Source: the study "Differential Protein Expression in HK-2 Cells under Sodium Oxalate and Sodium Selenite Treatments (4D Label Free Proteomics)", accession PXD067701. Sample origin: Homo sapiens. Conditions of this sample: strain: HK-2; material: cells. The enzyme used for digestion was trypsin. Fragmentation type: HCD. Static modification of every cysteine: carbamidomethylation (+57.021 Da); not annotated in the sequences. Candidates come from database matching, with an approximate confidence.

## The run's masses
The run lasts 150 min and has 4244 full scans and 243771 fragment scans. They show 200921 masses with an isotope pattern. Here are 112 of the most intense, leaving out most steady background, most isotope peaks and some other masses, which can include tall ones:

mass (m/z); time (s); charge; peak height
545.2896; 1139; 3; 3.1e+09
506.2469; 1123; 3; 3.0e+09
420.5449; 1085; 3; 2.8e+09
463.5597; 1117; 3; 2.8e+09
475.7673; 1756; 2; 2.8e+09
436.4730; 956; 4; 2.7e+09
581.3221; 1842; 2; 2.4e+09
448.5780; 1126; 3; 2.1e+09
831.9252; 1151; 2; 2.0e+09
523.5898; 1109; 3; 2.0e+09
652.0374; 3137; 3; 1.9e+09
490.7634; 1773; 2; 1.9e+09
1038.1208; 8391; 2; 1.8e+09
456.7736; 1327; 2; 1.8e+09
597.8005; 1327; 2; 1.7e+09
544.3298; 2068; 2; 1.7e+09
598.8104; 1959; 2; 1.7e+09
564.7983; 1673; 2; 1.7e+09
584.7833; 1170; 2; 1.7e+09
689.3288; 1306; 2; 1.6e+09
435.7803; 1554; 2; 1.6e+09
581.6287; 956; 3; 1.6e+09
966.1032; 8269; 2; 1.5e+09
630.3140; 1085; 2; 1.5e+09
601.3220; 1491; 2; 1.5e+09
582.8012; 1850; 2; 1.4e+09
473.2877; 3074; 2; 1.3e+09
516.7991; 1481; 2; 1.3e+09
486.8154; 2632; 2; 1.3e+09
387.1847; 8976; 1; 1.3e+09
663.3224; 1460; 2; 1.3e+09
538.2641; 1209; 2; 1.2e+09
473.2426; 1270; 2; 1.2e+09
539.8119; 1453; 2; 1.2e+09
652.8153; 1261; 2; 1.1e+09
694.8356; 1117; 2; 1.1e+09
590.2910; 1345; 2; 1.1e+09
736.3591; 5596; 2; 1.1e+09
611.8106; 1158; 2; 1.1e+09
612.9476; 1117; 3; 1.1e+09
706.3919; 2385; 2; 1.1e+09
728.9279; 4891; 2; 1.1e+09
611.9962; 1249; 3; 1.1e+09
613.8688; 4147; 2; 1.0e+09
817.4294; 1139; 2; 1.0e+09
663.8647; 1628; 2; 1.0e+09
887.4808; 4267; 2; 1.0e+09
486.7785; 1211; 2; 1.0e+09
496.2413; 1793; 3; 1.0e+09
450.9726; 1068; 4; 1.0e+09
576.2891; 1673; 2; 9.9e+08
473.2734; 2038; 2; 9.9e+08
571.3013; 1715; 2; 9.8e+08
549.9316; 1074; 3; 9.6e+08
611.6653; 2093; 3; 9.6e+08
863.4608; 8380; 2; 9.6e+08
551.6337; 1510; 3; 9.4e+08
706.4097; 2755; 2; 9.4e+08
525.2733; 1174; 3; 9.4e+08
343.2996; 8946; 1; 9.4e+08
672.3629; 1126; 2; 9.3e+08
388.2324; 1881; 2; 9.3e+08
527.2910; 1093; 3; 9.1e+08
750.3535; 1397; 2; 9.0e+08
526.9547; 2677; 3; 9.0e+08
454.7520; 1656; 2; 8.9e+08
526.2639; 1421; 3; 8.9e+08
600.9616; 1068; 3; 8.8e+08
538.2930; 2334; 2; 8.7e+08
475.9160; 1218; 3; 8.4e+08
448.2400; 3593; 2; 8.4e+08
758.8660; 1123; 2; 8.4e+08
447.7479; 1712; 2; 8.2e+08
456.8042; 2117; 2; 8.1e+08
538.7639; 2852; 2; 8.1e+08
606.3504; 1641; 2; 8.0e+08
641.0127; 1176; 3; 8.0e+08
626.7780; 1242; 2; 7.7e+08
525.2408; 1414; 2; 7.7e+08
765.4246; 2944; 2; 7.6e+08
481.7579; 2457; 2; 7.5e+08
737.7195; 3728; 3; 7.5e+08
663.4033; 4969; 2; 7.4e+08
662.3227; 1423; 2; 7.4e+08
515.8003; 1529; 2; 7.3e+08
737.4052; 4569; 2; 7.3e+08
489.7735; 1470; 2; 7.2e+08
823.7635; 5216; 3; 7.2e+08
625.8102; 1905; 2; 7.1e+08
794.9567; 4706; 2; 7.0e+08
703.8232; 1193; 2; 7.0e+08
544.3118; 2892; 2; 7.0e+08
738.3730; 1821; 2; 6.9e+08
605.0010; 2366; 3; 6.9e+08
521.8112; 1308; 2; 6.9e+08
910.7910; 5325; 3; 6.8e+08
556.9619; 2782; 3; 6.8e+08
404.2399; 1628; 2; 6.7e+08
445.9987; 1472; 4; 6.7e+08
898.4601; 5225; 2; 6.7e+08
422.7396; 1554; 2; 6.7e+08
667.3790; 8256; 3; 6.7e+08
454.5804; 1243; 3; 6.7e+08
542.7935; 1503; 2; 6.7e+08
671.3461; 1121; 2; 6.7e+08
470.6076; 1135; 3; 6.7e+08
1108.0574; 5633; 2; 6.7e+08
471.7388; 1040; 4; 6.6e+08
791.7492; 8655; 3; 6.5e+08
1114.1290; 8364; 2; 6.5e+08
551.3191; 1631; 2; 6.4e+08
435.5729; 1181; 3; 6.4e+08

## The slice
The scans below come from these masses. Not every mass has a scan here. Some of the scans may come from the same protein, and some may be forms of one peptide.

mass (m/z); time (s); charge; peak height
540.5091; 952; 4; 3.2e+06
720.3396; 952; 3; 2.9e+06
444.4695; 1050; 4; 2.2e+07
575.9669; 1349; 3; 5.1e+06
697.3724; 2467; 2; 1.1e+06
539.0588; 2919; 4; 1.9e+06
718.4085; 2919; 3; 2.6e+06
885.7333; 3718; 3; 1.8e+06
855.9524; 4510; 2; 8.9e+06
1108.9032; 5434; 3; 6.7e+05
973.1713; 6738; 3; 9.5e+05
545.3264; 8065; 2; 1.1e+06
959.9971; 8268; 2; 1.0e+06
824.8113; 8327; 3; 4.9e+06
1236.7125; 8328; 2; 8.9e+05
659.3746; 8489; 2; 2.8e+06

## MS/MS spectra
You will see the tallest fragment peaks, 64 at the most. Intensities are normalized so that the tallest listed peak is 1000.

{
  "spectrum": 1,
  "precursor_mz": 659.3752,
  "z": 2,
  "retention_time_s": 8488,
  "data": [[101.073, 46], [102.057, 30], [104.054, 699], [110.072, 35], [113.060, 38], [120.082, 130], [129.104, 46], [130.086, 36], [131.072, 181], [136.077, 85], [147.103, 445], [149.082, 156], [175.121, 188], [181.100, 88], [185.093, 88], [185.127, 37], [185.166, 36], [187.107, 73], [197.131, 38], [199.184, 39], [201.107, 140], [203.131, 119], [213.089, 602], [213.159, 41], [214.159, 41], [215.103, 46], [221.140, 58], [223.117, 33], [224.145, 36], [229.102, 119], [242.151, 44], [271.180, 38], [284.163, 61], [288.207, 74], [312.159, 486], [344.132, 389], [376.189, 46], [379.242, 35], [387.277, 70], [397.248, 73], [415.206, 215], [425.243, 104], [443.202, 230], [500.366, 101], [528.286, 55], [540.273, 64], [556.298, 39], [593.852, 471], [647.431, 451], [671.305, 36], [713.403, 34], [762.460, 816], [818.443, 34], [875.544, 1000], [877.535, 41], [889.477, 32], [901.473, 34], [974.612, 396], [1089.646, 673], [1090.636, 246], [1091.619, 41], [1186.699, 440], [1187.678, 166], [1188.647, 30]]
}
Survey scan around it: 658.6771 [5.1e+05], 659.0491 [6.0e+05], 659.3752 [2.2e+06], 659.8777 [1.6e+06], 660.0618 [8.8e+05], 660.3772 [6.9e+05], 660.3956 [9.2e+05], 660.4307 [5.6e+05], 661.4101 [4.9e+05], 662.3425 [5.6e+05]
Labelled peaks: y1 +R (175.121); y2 +L (288.207); y3 +V (387.277); y4 +L (500.366); y5 +F (647.431); y6 +D (762.460); y7 +I (875.544); y8 +V (974.612); y9 +D (1089.646); y10 +P (1186.699); y10++ (593.852); b2 +MP (229.102); b3 +D (344.132); b4 +V (443.202); y2-NH3 (271.180); a2 (201.107); a4 (415.206); int(PD-CO) (185.093); int(PD) (213.089); int(DV) (215.103); int(PDV) (312.159); int(IDF) (376.189); int(PDVI) (425.243); int(PDVID) (540.273); immonium M (104.054); immonium F (120.082)
Putative peptide: MPDVIDFLVLR (99%)

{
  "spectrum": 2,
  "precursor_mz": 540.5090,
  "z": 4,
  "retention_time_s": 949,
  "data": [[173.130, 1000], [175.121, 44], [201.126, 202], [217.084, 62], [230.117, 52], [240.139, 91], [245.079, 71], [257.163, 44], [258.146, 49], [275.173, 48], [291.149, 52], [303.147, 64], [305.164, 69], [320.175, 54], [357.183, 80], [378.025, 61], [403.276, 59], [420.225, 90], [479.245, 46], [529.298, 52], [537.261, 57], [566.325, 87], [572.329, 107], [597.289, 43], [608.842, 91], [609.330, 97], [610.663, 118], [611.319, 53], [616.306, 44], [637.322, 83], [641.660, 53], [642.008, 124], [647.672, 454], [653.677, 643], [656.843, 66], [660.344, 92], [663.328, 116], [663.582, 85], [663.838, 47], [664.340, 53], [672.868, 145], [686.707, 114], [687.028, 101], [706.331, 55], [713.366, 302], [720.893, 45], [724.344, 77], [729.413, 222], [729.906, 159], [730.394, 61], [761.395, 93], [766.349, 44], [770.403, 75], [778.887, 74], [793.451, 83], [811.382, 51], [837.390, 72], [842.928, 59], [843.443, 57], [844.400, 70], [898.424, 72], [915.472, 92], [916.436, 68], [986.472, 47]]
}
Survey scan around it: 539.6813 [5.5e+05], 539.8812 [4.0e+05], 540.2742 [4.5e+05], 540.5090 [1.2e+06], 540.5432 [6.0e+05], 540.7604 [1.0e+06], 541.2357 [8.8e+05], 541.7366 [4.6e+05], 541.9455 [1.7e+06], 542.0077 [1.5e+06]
Labelled peaks: y5 (479.245); y6 +H (616.306); y7 +P (713.366); y7++ (357.183); y8 +M (844.400); y10 +AA (986.472); y11++ +S (537.261); b2 +YR (320.175); b5 +PGY (637.322); b6 +S (724.344); b7 +S (811.382); y2-NH3 (201.126); y9-NH3 (898.424); b2-NH3 (303.147); b6-H2O (706.331)
Putative peptide: YRPGYSSSSTSAAMPHSSSAK (99%)

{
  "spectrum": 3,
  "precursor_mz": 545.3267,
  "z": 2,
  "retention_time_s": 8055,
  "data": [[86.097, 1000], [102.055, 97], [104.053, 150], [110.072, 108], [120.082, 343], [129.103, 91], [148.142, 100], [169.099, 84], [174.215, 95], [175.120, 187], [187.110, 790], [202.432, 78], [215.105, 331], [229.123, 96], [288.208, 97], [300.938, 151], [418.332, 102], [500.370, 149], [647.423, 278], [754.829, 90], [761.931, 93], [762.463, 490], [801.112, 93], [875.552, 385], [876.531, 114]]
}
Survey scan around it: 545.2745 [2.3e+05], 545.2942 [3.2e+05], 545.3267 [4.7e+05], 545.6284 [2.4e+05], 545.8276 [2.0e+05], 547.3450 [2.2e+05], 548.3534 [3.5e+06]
Against scan 1, the neutral mass is about 228.10 Da lighter. Shared peaks include scan 1's y1, y2, y4, y5, y6 and y7. Moved by the same mass: scan 1's b4 to 215.105 (b2 here).
Labelled peaks: y1 +R (175.120); y2 +L (288.208); y4 +LV (500.370); y5 +F (647.423); y6 +D (762.463); y7 +I (875.552); b2 +DV (215.105); a2 (187.110); int(ID) (229.123); immonium L/I (86.097); immonium F (120.082)
Putative peptide: DVIDFLVLR (99%)

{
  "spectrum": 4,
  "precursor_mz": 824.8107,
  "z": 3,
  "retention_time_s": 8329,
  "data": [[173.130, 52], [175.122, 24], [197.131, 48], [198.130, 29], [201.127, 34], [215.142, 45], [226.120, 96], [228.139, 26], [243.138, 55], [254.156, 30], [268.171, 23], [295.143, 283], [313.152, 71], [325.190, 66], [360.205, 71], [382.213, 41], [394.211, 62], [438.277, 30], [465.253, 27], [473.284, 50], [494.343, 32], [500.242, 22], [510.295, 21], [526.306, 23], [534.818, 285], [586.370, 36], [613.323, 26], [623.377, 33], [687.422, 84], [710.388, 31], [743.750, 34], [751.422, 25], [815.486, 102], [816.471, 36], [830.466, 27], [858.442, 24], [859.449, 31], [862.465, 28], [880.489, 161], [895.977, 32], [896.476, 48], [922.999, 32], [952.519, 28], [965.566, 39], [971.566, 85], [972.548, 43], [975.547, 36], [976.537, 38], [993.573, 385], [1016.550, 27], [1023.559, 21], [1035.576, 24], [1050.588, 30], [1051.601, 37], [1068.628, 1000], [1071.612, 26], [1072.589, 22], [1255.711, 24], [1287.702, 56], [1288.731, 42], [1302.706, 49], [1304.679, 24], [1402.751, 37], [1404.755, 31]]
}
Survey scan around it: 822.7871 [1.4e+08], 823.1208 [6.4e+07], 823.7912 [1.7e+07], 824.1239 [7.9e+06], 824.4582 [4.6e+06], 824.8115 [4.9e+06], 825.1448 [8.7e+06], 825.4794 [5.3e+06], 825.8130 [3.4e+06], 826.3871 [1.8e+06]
Labelled peaks: y1 +R (175.122); y4 +GAG (360.205); y5 +L (473.284); y6 +L (586.370); y7 +T (687.422); y8 +Q (815.486); y10 +GV (971.566); y11 +P (1068.628); y11++ (534.818); b3 +LGP (268.171); b5 +LL (494.343); b6 +E (623.377); b7 +Q (751.422); b8 +E (880.489); b9 +I (993.573); b13 (1404.755); y11-H2O (1050.588); y11-NH3 (1051.601); y11-NH3++ (526.306); b8-H2O (862.465); b9-H2O (975.547); b9-NH3 (976.537); b10-H2O (1072.589); b12-H2O (1287.702); int(VP) (197.131); int(TL) (215.142); int(PQ) (226.120); int(VQ) (228.139); int(LE) (243.138); int(PQS-H2O) (295.143); int(PQS) (313.152); int(PGVQ) (382.213); int(LEQE) (500.242)
Putative peptide: LGPLLEQEIPQSVPGVQTLLGAGR (99%)

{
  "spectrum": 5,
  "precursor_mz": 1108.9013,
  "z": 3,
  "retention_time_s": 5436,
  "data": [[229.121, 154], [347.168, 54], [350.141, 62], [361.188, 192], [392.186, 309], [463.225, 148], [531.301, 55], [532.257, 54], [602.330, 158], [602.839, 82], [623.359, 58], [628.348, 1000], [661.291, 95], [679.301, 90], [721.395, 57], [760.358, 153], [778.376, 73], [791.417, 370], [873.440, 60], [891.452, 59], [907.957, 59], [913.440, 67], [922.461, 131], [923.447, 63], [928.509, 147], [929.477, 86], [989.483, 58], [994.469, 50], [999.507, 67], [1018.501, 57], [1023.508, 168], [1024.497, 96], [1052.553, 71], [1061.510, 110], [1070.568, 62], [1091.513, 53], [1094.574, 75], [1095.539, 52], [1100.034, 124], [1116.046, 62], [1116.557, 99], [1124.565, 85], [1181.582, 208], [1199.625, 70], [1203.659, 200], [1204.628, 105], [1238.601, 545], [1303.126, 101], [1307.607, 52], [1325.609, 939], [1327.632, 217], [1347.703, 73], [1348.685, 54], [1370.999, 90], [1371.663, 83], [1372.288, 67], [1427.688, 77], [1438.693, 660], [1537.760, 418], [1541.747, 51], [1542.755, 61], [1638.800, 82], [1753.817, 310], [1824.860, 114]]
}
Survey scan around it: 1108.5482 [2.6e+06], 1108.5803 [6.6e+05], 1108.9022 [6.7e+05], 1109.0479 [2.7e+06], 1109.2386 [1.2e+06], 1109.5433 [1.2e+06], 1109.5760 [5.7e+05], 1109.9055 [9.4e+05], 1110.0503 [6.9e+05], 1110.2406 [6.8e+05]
Labelled peaks: y5 (623.359); y11 (1203.659); y11++ (602.330); y13 +GS (1347.703); y21++ (1116.046); y26++ (1427.688); b8 (721.395); b11 +CGR (1094.574); b18++ (907.957); b19++ +Y (989.483); b21++ +GS (1061.510); y3-NH3 (392.186); y6-NH3++ (361.188); y7-H2O (791.417); y21++ isotope (1116.557)
Putative peptide: GSALAALHCGRPPESPVNYGSPPSIADTLFSR (60%)

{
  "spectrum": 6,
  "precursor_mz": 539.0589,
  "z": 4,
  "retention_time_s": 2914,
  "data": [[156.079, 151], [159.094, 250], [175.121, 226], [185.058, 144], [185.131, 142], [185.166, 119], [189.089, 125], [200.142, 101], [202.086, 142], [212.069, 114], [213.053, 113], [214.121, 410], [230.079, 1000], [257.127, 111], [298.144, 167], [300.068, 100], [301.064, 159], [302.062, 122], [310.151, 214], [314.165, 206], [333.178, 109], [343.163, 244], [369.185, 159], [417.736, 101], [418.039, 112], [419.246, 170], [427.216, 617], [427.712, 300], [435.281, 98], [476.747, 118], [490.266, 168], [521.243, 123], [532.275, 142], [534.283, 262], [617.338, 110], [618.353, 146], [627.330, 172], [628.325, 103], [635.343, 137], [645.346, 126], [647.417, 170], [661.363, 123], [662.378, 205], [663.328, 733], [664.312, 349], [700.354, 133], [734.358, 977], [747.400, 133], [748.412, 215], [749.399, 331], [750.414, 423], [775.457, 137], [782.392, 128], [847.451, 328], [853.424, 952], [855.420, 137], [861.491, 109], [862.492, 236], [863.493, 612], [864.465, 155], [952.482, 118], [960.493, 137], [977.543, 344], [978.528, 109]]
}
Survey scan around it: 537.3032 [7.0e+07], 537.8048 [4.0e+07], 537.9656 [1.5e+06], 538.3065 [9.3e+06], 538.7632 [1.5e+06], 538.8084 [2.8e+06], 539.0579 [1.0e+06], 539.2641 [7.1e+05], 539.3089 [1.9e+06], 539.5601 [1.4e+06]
Labelled peaks: y1 +R (175.121); y4 +VES (490.266); y5 +H (627.330); y5++ (314.165); y7 +PE (853.424); y7++ (427.216); y8 +V (952.482); y8++ (476.747); b2 +LA (185.131); b4 +LH (435.281); b6 +VL (647.417)
Putative peptide: LALHVLQQQGLVPEHVESR (90%)

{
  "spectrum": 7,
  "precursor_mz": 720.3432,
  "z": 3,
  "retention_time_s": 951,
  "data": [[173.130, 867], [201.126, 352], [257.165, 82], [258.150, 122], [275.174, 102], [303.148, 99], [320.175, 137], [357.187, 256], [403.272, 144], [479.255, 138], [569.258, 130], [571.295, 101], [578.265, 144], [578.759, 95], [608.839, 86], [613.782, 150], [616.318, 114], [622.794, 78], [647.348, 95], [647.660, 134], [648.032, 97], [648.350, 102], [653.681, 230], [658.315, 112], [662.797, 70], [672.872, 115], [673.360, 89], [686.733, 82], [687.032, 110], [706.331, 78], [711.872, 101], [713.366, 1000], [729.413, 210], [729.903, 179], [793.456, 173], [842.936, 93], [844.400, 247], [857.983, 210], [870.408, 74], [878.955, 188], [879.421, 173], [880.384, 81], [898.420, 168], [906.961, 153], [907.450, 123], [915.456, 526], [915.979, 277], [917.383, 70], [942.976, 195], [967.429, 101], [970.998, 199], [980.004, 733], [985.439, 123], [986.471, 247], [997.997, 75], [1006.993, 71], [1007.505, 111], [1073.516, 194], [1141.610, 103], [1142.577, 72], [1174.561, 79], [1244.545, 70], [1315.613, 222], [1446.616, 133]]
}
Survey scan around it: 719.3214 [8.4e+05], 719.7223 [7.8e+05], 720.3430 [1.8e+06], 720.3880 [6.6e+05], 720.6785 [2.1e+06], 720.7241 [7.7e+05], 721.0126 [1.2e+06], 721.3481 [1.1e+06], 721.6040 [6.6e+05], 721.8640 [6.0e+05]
The same neutral mass as scan 2, at another charge and at about the same time. Shared peaks include that scan's b2, y5, y6, y7, y7++, y8 and y10.
Labelled peaks: y5 (479.255); y6 +H (616.318); y7 +P (713.366); y7++ (357.187); y8 +M (844.400); y9 +A (915.456); y10 +A (986.471); y11 +S (1073.516); y12 +T (1174.561); b2 +YR (320.175); b8 (898.420); b9 +S (985.439); b12 +TSA (1244.545); b13 +A (1315.613); b13++ (658.315); b14 +M (1446.616); y2-NH3 (201.126); y13-NH3++ (622.794); b2-NH3 (303.148); b6-H2O (706.331); b8-H2O (880.384); b9-H2O (967.429); b11-H2O++ (578.265); b11-NH3++ (578.759); b12-H2O++ (613.782)
Putative peptide: YRPGYSSSSTSAAMPHSSSAK (90%)

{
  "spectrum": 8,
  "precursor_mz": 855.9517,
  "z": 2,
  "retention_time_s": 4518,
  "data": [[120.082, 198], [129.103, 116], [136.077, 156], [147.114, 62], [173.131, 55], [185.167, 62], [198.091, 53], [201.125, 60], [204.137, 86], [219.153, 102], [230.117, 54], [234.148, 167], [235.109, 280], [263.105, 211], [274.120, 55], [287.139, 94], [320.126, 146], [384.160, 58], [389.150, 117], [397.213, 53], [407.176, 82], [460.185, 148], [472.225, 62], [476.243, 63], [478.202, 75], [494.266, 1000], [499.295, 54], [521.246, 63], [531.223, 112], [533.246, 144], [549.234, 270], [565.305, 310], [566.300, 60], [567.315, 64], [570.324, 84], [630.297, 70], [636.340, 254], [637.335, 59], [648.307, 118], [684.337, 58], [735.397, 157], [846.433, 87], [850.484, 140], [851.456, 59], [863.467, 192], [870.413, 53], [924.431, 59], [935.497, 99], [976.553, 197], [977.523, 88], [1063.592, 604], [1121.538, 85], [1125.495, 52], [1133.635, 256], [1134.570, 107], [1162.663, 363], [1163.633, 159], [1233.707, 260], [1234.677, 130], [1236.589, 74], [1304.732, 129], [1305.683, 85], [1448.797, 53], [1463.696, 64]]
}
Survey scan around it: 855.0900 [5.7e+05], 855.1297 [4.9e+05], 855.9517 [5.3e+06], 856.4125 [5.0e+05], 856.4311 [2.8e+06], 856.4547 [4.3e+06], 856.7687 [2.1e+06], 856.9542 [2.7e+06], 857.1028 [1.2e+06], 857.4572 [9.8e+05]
Labelled peaks: y1 +K (147.114); y2 +S (234.148); y3 +Y (397.213); y4 +P (494.266); y5 +A (565.305); y6 +A (636.340); y8 +QV (863.467); y9 +L (976.553); y10 +S (1063.592); y11 +V (1162.663); y12 +A (1233.707); y13 +A (1304.732); y15 +GS (1448.797); b2 +DF (263.105); b3 +G (320.126); b5 +SA (478.202); b6 +A (549.234); b7 +V (648.307); y1-H2O (129.103); y8-NH3 (846.433); b4-H2O (389.150); b5-H2O (460.185); b6-H2O (531.223); b7-H2O (630.297); a2 (235.109); int(SL-CO) (173.131); int(SL) (201.125); int(SAA) (230.117); int(GSAA) (287.139); immonium F (120.082); immonium Y (136.077)
Putative peptide: DFGSAAVSLQVAAPYSK (99%)

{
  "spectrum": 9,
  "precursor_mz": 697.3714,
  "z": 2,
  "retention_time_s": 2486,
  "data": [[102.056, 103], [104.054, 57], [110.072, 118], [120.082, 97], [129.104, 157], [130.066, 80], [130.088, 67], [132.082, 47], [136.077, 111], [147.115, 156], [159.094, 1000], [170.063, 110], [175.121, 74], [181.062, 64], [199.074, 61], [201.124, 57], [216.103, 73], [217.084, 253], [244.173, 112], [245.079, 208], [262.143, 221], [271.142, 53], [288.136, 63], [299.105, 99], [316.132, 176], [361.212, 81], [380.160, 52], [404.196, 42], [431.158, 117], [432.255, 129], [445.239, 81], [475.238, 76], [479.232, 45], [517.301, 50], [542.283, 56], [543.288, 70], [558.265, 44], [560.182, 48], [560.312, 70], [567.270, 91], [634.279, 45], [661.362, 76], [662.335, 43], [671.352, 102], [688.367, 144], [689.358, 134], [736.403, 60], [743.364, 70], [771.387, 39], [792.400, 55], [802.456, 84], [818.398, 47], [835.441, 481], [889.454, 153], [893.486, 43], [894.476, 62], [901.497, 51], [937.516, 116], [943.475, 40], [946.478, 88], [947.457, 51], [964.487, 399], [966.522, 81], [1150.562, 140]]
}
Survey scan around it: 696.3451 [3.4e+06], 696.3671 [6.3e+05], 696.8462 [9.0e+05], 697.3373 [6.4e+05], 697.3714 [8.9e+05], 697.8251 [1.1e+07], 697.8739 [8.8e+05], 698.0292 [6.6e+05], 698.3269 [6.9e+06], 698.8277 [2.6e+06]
Labelled peaks: no assignments
Putative peptide: none found

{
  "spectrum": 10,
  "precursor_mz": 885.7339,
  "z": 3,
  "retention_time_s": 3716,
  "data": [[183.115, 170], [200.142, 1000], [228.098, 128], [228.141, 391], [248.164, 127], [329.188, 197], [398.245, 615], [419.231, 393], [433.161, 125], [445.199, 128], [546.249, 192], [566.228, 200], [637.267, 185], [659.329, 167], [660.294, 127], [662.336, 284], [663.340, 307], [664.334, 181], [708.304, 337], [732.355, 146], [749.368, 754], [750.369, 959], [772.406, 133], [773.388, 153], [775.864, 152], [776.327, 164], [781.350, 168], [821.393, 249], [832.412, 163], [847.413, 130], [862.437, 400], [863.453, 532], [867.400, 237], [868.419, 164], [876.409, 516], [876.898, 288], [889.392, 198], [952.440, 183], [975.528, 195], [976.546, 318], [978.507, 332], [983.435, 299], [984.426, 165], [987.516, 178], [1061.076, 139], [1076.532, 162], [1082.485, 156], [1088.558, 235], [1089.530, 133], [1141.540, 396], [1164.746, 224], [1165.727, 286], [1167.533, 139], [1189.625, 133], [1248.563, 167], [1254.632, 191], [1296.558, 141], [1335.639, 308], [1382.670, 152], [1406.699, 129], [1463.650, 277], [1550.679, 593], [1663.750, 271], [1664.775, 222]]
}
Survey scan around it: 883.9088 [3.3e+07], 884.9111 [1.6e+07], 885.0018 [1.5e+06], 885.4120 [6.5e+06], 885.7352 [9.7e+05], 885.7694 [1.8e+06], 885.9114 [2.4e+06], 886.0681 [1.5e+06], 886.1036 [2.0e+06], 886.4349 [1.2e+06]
Labelled peaks: y5 (566.228); y6 +A (637.267); y7 +A (708.304); y8 +I (821.393); y9 +M (952.440); y11 +NT (1167.533); y12 +E (1296.558); b8 (781.350); b10 +MA (983.435); b11 +V (1082.485)
Putative peptide: GHAAEISDMAVNYENTMIAAGSCDK (90%)

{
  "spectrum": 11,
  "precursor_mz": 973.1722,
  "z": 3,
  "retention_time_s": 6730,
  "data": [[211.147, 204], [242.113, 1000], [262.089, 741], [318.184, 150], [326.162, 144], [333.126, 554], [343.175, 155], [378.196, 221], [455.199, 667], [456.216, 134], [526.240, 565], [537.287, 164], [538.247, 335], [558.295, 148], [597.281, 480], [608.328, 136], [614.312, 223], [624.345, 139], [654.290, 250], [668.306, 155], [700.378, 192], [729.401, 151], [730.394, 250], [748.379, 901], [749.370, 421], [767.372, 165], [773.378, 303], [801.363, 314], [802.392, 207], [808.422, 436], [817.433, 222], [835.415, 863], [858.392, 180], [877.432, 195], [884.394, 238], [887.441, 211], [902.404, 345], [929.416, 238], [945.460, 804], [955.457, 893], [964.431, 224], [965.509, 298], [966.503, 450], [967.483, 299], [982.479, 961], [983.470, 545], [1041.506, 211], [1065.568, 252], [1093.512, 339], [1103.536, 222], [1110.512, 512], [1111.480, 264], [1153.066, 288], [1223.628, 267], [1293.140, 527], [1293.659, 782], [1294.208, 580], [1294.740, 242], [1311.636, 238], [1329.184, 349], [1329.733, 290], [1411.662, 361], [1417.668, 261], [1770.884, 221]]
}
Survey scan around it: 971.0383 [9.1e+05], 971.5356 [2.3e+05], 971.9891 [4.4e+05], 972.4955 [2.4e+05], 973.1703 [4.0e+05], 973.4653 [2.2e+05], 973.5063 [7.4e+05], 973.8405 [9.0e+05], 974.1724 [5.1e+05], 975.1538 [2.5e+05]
Labelled peaks: y4 (378.196); y6++ +LC (326.162); y7 +P (748.379); y8 +S (835.415); y9 +F (982.479); y10 +Q (1110.512); y11 +L (1223.628); y13 +TS (1411.662); b2 +TC (262.089); b3 +A (333.126); b6 +PLA (614.312); y10-NH3 (1093.512); y18-NH3++ (945.460); precursor-NH3+++ (967.483)
Putative peptide: TCAPLAVLQGHSASITSLQFSPLCSGSK (90%)

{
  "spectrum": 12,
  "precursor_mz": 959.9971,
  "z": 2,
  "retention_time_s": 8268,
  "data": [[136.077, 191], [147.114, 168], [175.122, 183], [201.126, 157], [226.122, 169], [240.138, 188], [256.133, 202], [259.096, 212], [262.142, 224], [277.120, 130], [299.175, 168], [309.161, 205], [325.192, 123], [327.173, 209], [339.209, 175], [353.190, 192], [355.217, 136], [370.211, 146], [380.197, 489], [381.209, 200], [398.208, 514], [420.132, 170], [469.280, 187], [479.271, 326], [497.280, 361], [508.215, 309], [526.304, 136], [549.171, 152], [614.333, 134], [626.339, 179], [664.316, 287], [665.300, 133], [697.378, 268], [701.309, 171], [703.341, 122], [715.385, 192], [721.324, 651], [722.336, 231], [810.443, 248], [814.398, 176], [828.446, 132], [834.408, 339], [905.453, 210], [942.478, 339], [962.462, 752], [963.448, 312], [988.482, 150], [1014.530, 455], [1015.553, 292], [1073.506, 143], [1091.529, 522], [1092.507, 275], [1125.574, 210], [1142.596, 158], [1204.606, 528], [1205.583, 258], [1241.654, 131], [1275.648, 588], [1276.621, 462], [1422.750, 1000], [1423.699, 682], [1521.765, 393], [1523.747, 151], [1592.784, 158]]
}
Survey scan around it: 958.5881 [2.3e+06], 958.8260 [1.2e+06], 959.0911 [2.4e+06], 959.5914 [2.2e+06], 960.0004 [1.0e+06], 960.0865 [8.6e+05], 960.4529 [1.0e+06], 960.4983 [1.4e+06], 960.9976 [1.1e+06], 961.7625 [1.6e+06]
Labelled peaks: y1 +K (147.114); y2 +D (262.142); y4 +MD (508.215); y6 +GV (664.316); y7 +G (721.324); y8 +L (834.408); y9 +A (905.453); y10 +G (962.462); y11 +E (1091.529); y12 +L (1204.606); y13 +A (1275.648); y15 +VF (1521.765); y16 +A (1592.784); b3 +TGP (256.133); b4 +A (327.173); b5 +A (398.208); b6 +V (497.280); b8 +FA (715.385); b9 +L (828.446); b11 +EG (1014.530); y11-H2O (1073.506); y14-NH3++ (703.341); b4-H2O (309.161); b5-H2O (380.197); b6-H2O (479.271); b7-H2O (626.339); b8-H2O (697.378); b9-H2O (810.443); a4 (299.175); a5 (370.211); a6 (469.280); int(GPA) (226.122); int(PAA) (240.138); int(PAAV) (339.209)
Putative peptide: TGPAAVFALEGALGGVMDDK (99%)

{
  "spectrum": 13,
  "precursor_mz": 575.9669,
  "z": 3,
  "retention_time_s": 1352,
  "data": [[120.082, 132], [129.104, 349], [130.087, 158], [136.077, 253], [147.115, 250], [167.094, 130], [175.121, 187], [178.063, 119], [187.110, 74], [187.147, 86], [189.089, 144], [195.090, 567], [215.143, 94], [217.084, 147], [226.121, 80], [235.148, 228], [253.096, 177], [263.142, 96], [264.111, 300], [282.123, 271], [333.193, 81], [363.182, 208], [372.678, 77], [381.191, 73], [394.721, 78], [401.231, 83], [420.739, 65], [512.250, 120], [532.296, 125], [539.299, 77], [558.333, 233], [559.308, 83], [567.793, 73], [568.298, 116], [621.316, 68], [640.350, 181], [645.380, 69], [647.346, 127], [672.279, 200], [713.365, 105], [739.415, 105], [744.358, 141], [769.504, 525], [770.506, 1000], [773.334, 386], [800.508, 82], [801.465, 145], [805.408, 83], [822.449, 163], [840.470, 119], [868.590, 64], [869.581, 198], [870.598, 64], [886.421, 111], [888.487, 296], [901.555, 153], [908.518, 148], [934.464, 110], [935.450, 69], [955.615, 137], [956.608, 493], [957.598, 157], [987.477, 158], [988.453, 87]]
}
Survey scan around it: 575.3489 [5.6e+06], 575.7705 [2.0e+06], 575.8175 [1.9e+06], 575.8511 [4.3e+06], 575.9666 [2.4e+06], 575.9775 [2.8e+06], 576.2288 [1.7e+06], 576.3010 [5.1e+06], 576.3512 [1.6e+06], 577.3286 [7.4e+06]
Labelled peaks: y1 +R (175.121); y4 +SSY (512.250); y5 +C (672.279); y6 +T (773.334); y7 +I (886.421); y8 +T (987.477); b5 (539.299); b6 +T (640.350); b7 +V (739.415); b8 +T (840.470); b8++ (420.739); b8-H2O (822.449); immonium Y (136.077)
Putative peptide: LRPGDTVTITCSSYR (99%)

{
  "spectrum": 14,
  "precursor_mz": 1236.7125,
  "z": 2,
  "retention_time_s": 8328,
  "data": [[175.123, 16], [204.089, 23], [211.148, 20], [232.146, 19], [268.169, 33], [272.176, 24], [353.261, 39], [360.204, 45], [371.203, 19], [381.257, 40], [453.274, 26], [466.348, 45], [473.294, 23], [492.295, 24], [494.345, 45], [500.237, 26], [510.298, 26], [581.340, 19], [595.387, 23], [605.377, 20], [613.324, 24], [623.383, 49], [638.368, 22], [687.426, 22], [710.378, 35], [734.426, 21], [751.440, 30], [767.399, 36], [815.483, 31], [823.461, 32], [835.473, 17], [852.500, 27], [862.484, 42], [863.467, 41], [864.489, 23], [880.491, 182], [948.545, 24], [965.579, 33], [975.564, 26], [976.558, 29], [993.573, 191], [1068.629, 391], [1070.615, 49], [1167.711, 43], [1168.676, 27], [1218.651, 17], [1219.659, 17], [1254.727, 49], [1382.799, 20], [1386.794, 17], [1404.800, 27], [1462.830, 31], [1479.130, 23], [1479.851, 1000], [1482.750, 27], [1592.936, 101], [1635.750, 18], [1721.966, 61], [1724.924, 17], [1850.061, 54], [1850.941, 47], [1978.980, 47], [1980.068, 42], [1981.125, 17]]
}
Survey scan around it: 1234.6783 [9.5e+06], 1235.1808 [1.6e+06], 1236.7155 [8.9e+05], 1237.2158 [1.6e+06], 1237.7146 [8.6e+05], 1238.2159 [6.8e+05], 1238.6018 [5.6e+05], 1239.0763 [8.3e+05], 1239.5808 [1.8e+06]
The same neutral mass as scan 4, in a different charge state and at about the same time. Recurring here: that scan's b8, b9, y1, y4, y5, y7, y8 and y11.
Labelled peaks: y1 +R (175.123); y2 +G (232.146); y4 +GA (360.204); y5 +L (473.294); y7 +TL (687.426); y8 +Q (815.483); y11 +PGV (1068.629); y12 +V (1167.711); y13 +S (1254.727); y14 +Q (1382.799); y15 +P (1479.851); y16 +I (1592.936); y17 +E (1721.966); y18 +Q (1850.061); b3 +LGP (268.169); b4 +L (381.257); b5 +L (494.345); b6 +E (623.383); b7 +Q (751.440); b8 +E (880.491); b9 +I (993.573); b13 (1404.800); y15-NH3 (1462.830); y17-H2O++ (852.500); b6-H2O (605.377); b7-NH3 (734.426); b8-H2O (862.484); b8-NH3 (863.467); b9-H2O (975.564); b9-NH3 (976.558); b13-H2O (1386.794); a4 (353.261); a5 (466.348); a6 (595.387); a9 (965.579); int(PL) (211.148); int(PLLE) (453.274); int(PLLEQ) (581.340); int(PLLEQE) (710.378)
Putative peptide: LGPLLEQEIPQSVPGVQTLLGAGR (90%)

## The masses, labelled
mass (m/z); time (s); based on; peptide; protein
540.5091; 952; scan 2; YRPGYSSSSTSAAMPHSSSAK; ZDHHC5
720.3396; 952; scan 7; YRPGYSSSSTSAAMPHSSSAK; ZDHHC5
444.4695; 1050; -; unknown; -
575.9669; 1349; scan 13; LRPGDTVTITCSSYR; CD276
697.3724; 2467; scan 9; unknown; -
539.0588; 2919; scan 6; LALHVLQQQGLVPEHVESR; DYSF
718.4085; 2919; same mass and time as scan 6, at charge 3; LALHVLQQQGLVPEHVESR; DYSF
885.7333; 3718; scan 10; GHAAEISDMAVNYENTMIAAGSCDK; PHIP
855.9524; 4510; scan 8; DFGSAAVSLQVAAPYSK; CD276
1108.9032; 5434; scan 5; GSALAALHCGRPPESPVNYGSPPSIADTLFSR (uncertain); PHIP, if the peptide is right
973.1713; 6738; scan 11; TCAPLAVLQGHSASITSLQFSPLCSGSK; PHIP
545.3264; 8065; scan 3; DVIDFLVLR; PHIP (or a close relative)
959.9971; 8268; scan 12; TGPAAVFALEGALGGVMDDK; DYSF
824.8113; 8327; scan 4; LGPLLEQEIPQSVPGVQTLLGAGR; PHIP
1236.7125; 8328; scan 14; LGPLLEQEIPQSVPGVQTLLGAGR; PHIP
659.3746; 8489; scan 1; MPDVIDFLVLR; PHIP (or a close relative)

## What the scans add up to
- Scans 1, 3, 4, 10, 11 and 14: 5 peptides of PH-interacting protein (PHIP, Q8WWQ0). These scans cover residues 82-105, 223-247, 256-283 and 1045-1055 of its 1821 residues. 2 of the peptides could also come from a close relative. Scan 5 may belong here too.
- Scans 6 and 12: 2 peptides of Dysferlin (DYSF, O75923). These scans cover residues 1104-1123 and 1750-1768 of its 2080 residues.
- Scans 8 and 13: 2 peptides of CD276 antigen (CD276, Q5ZPR3). These scans cover residues 128-144 and 373-387 of its 534 residues.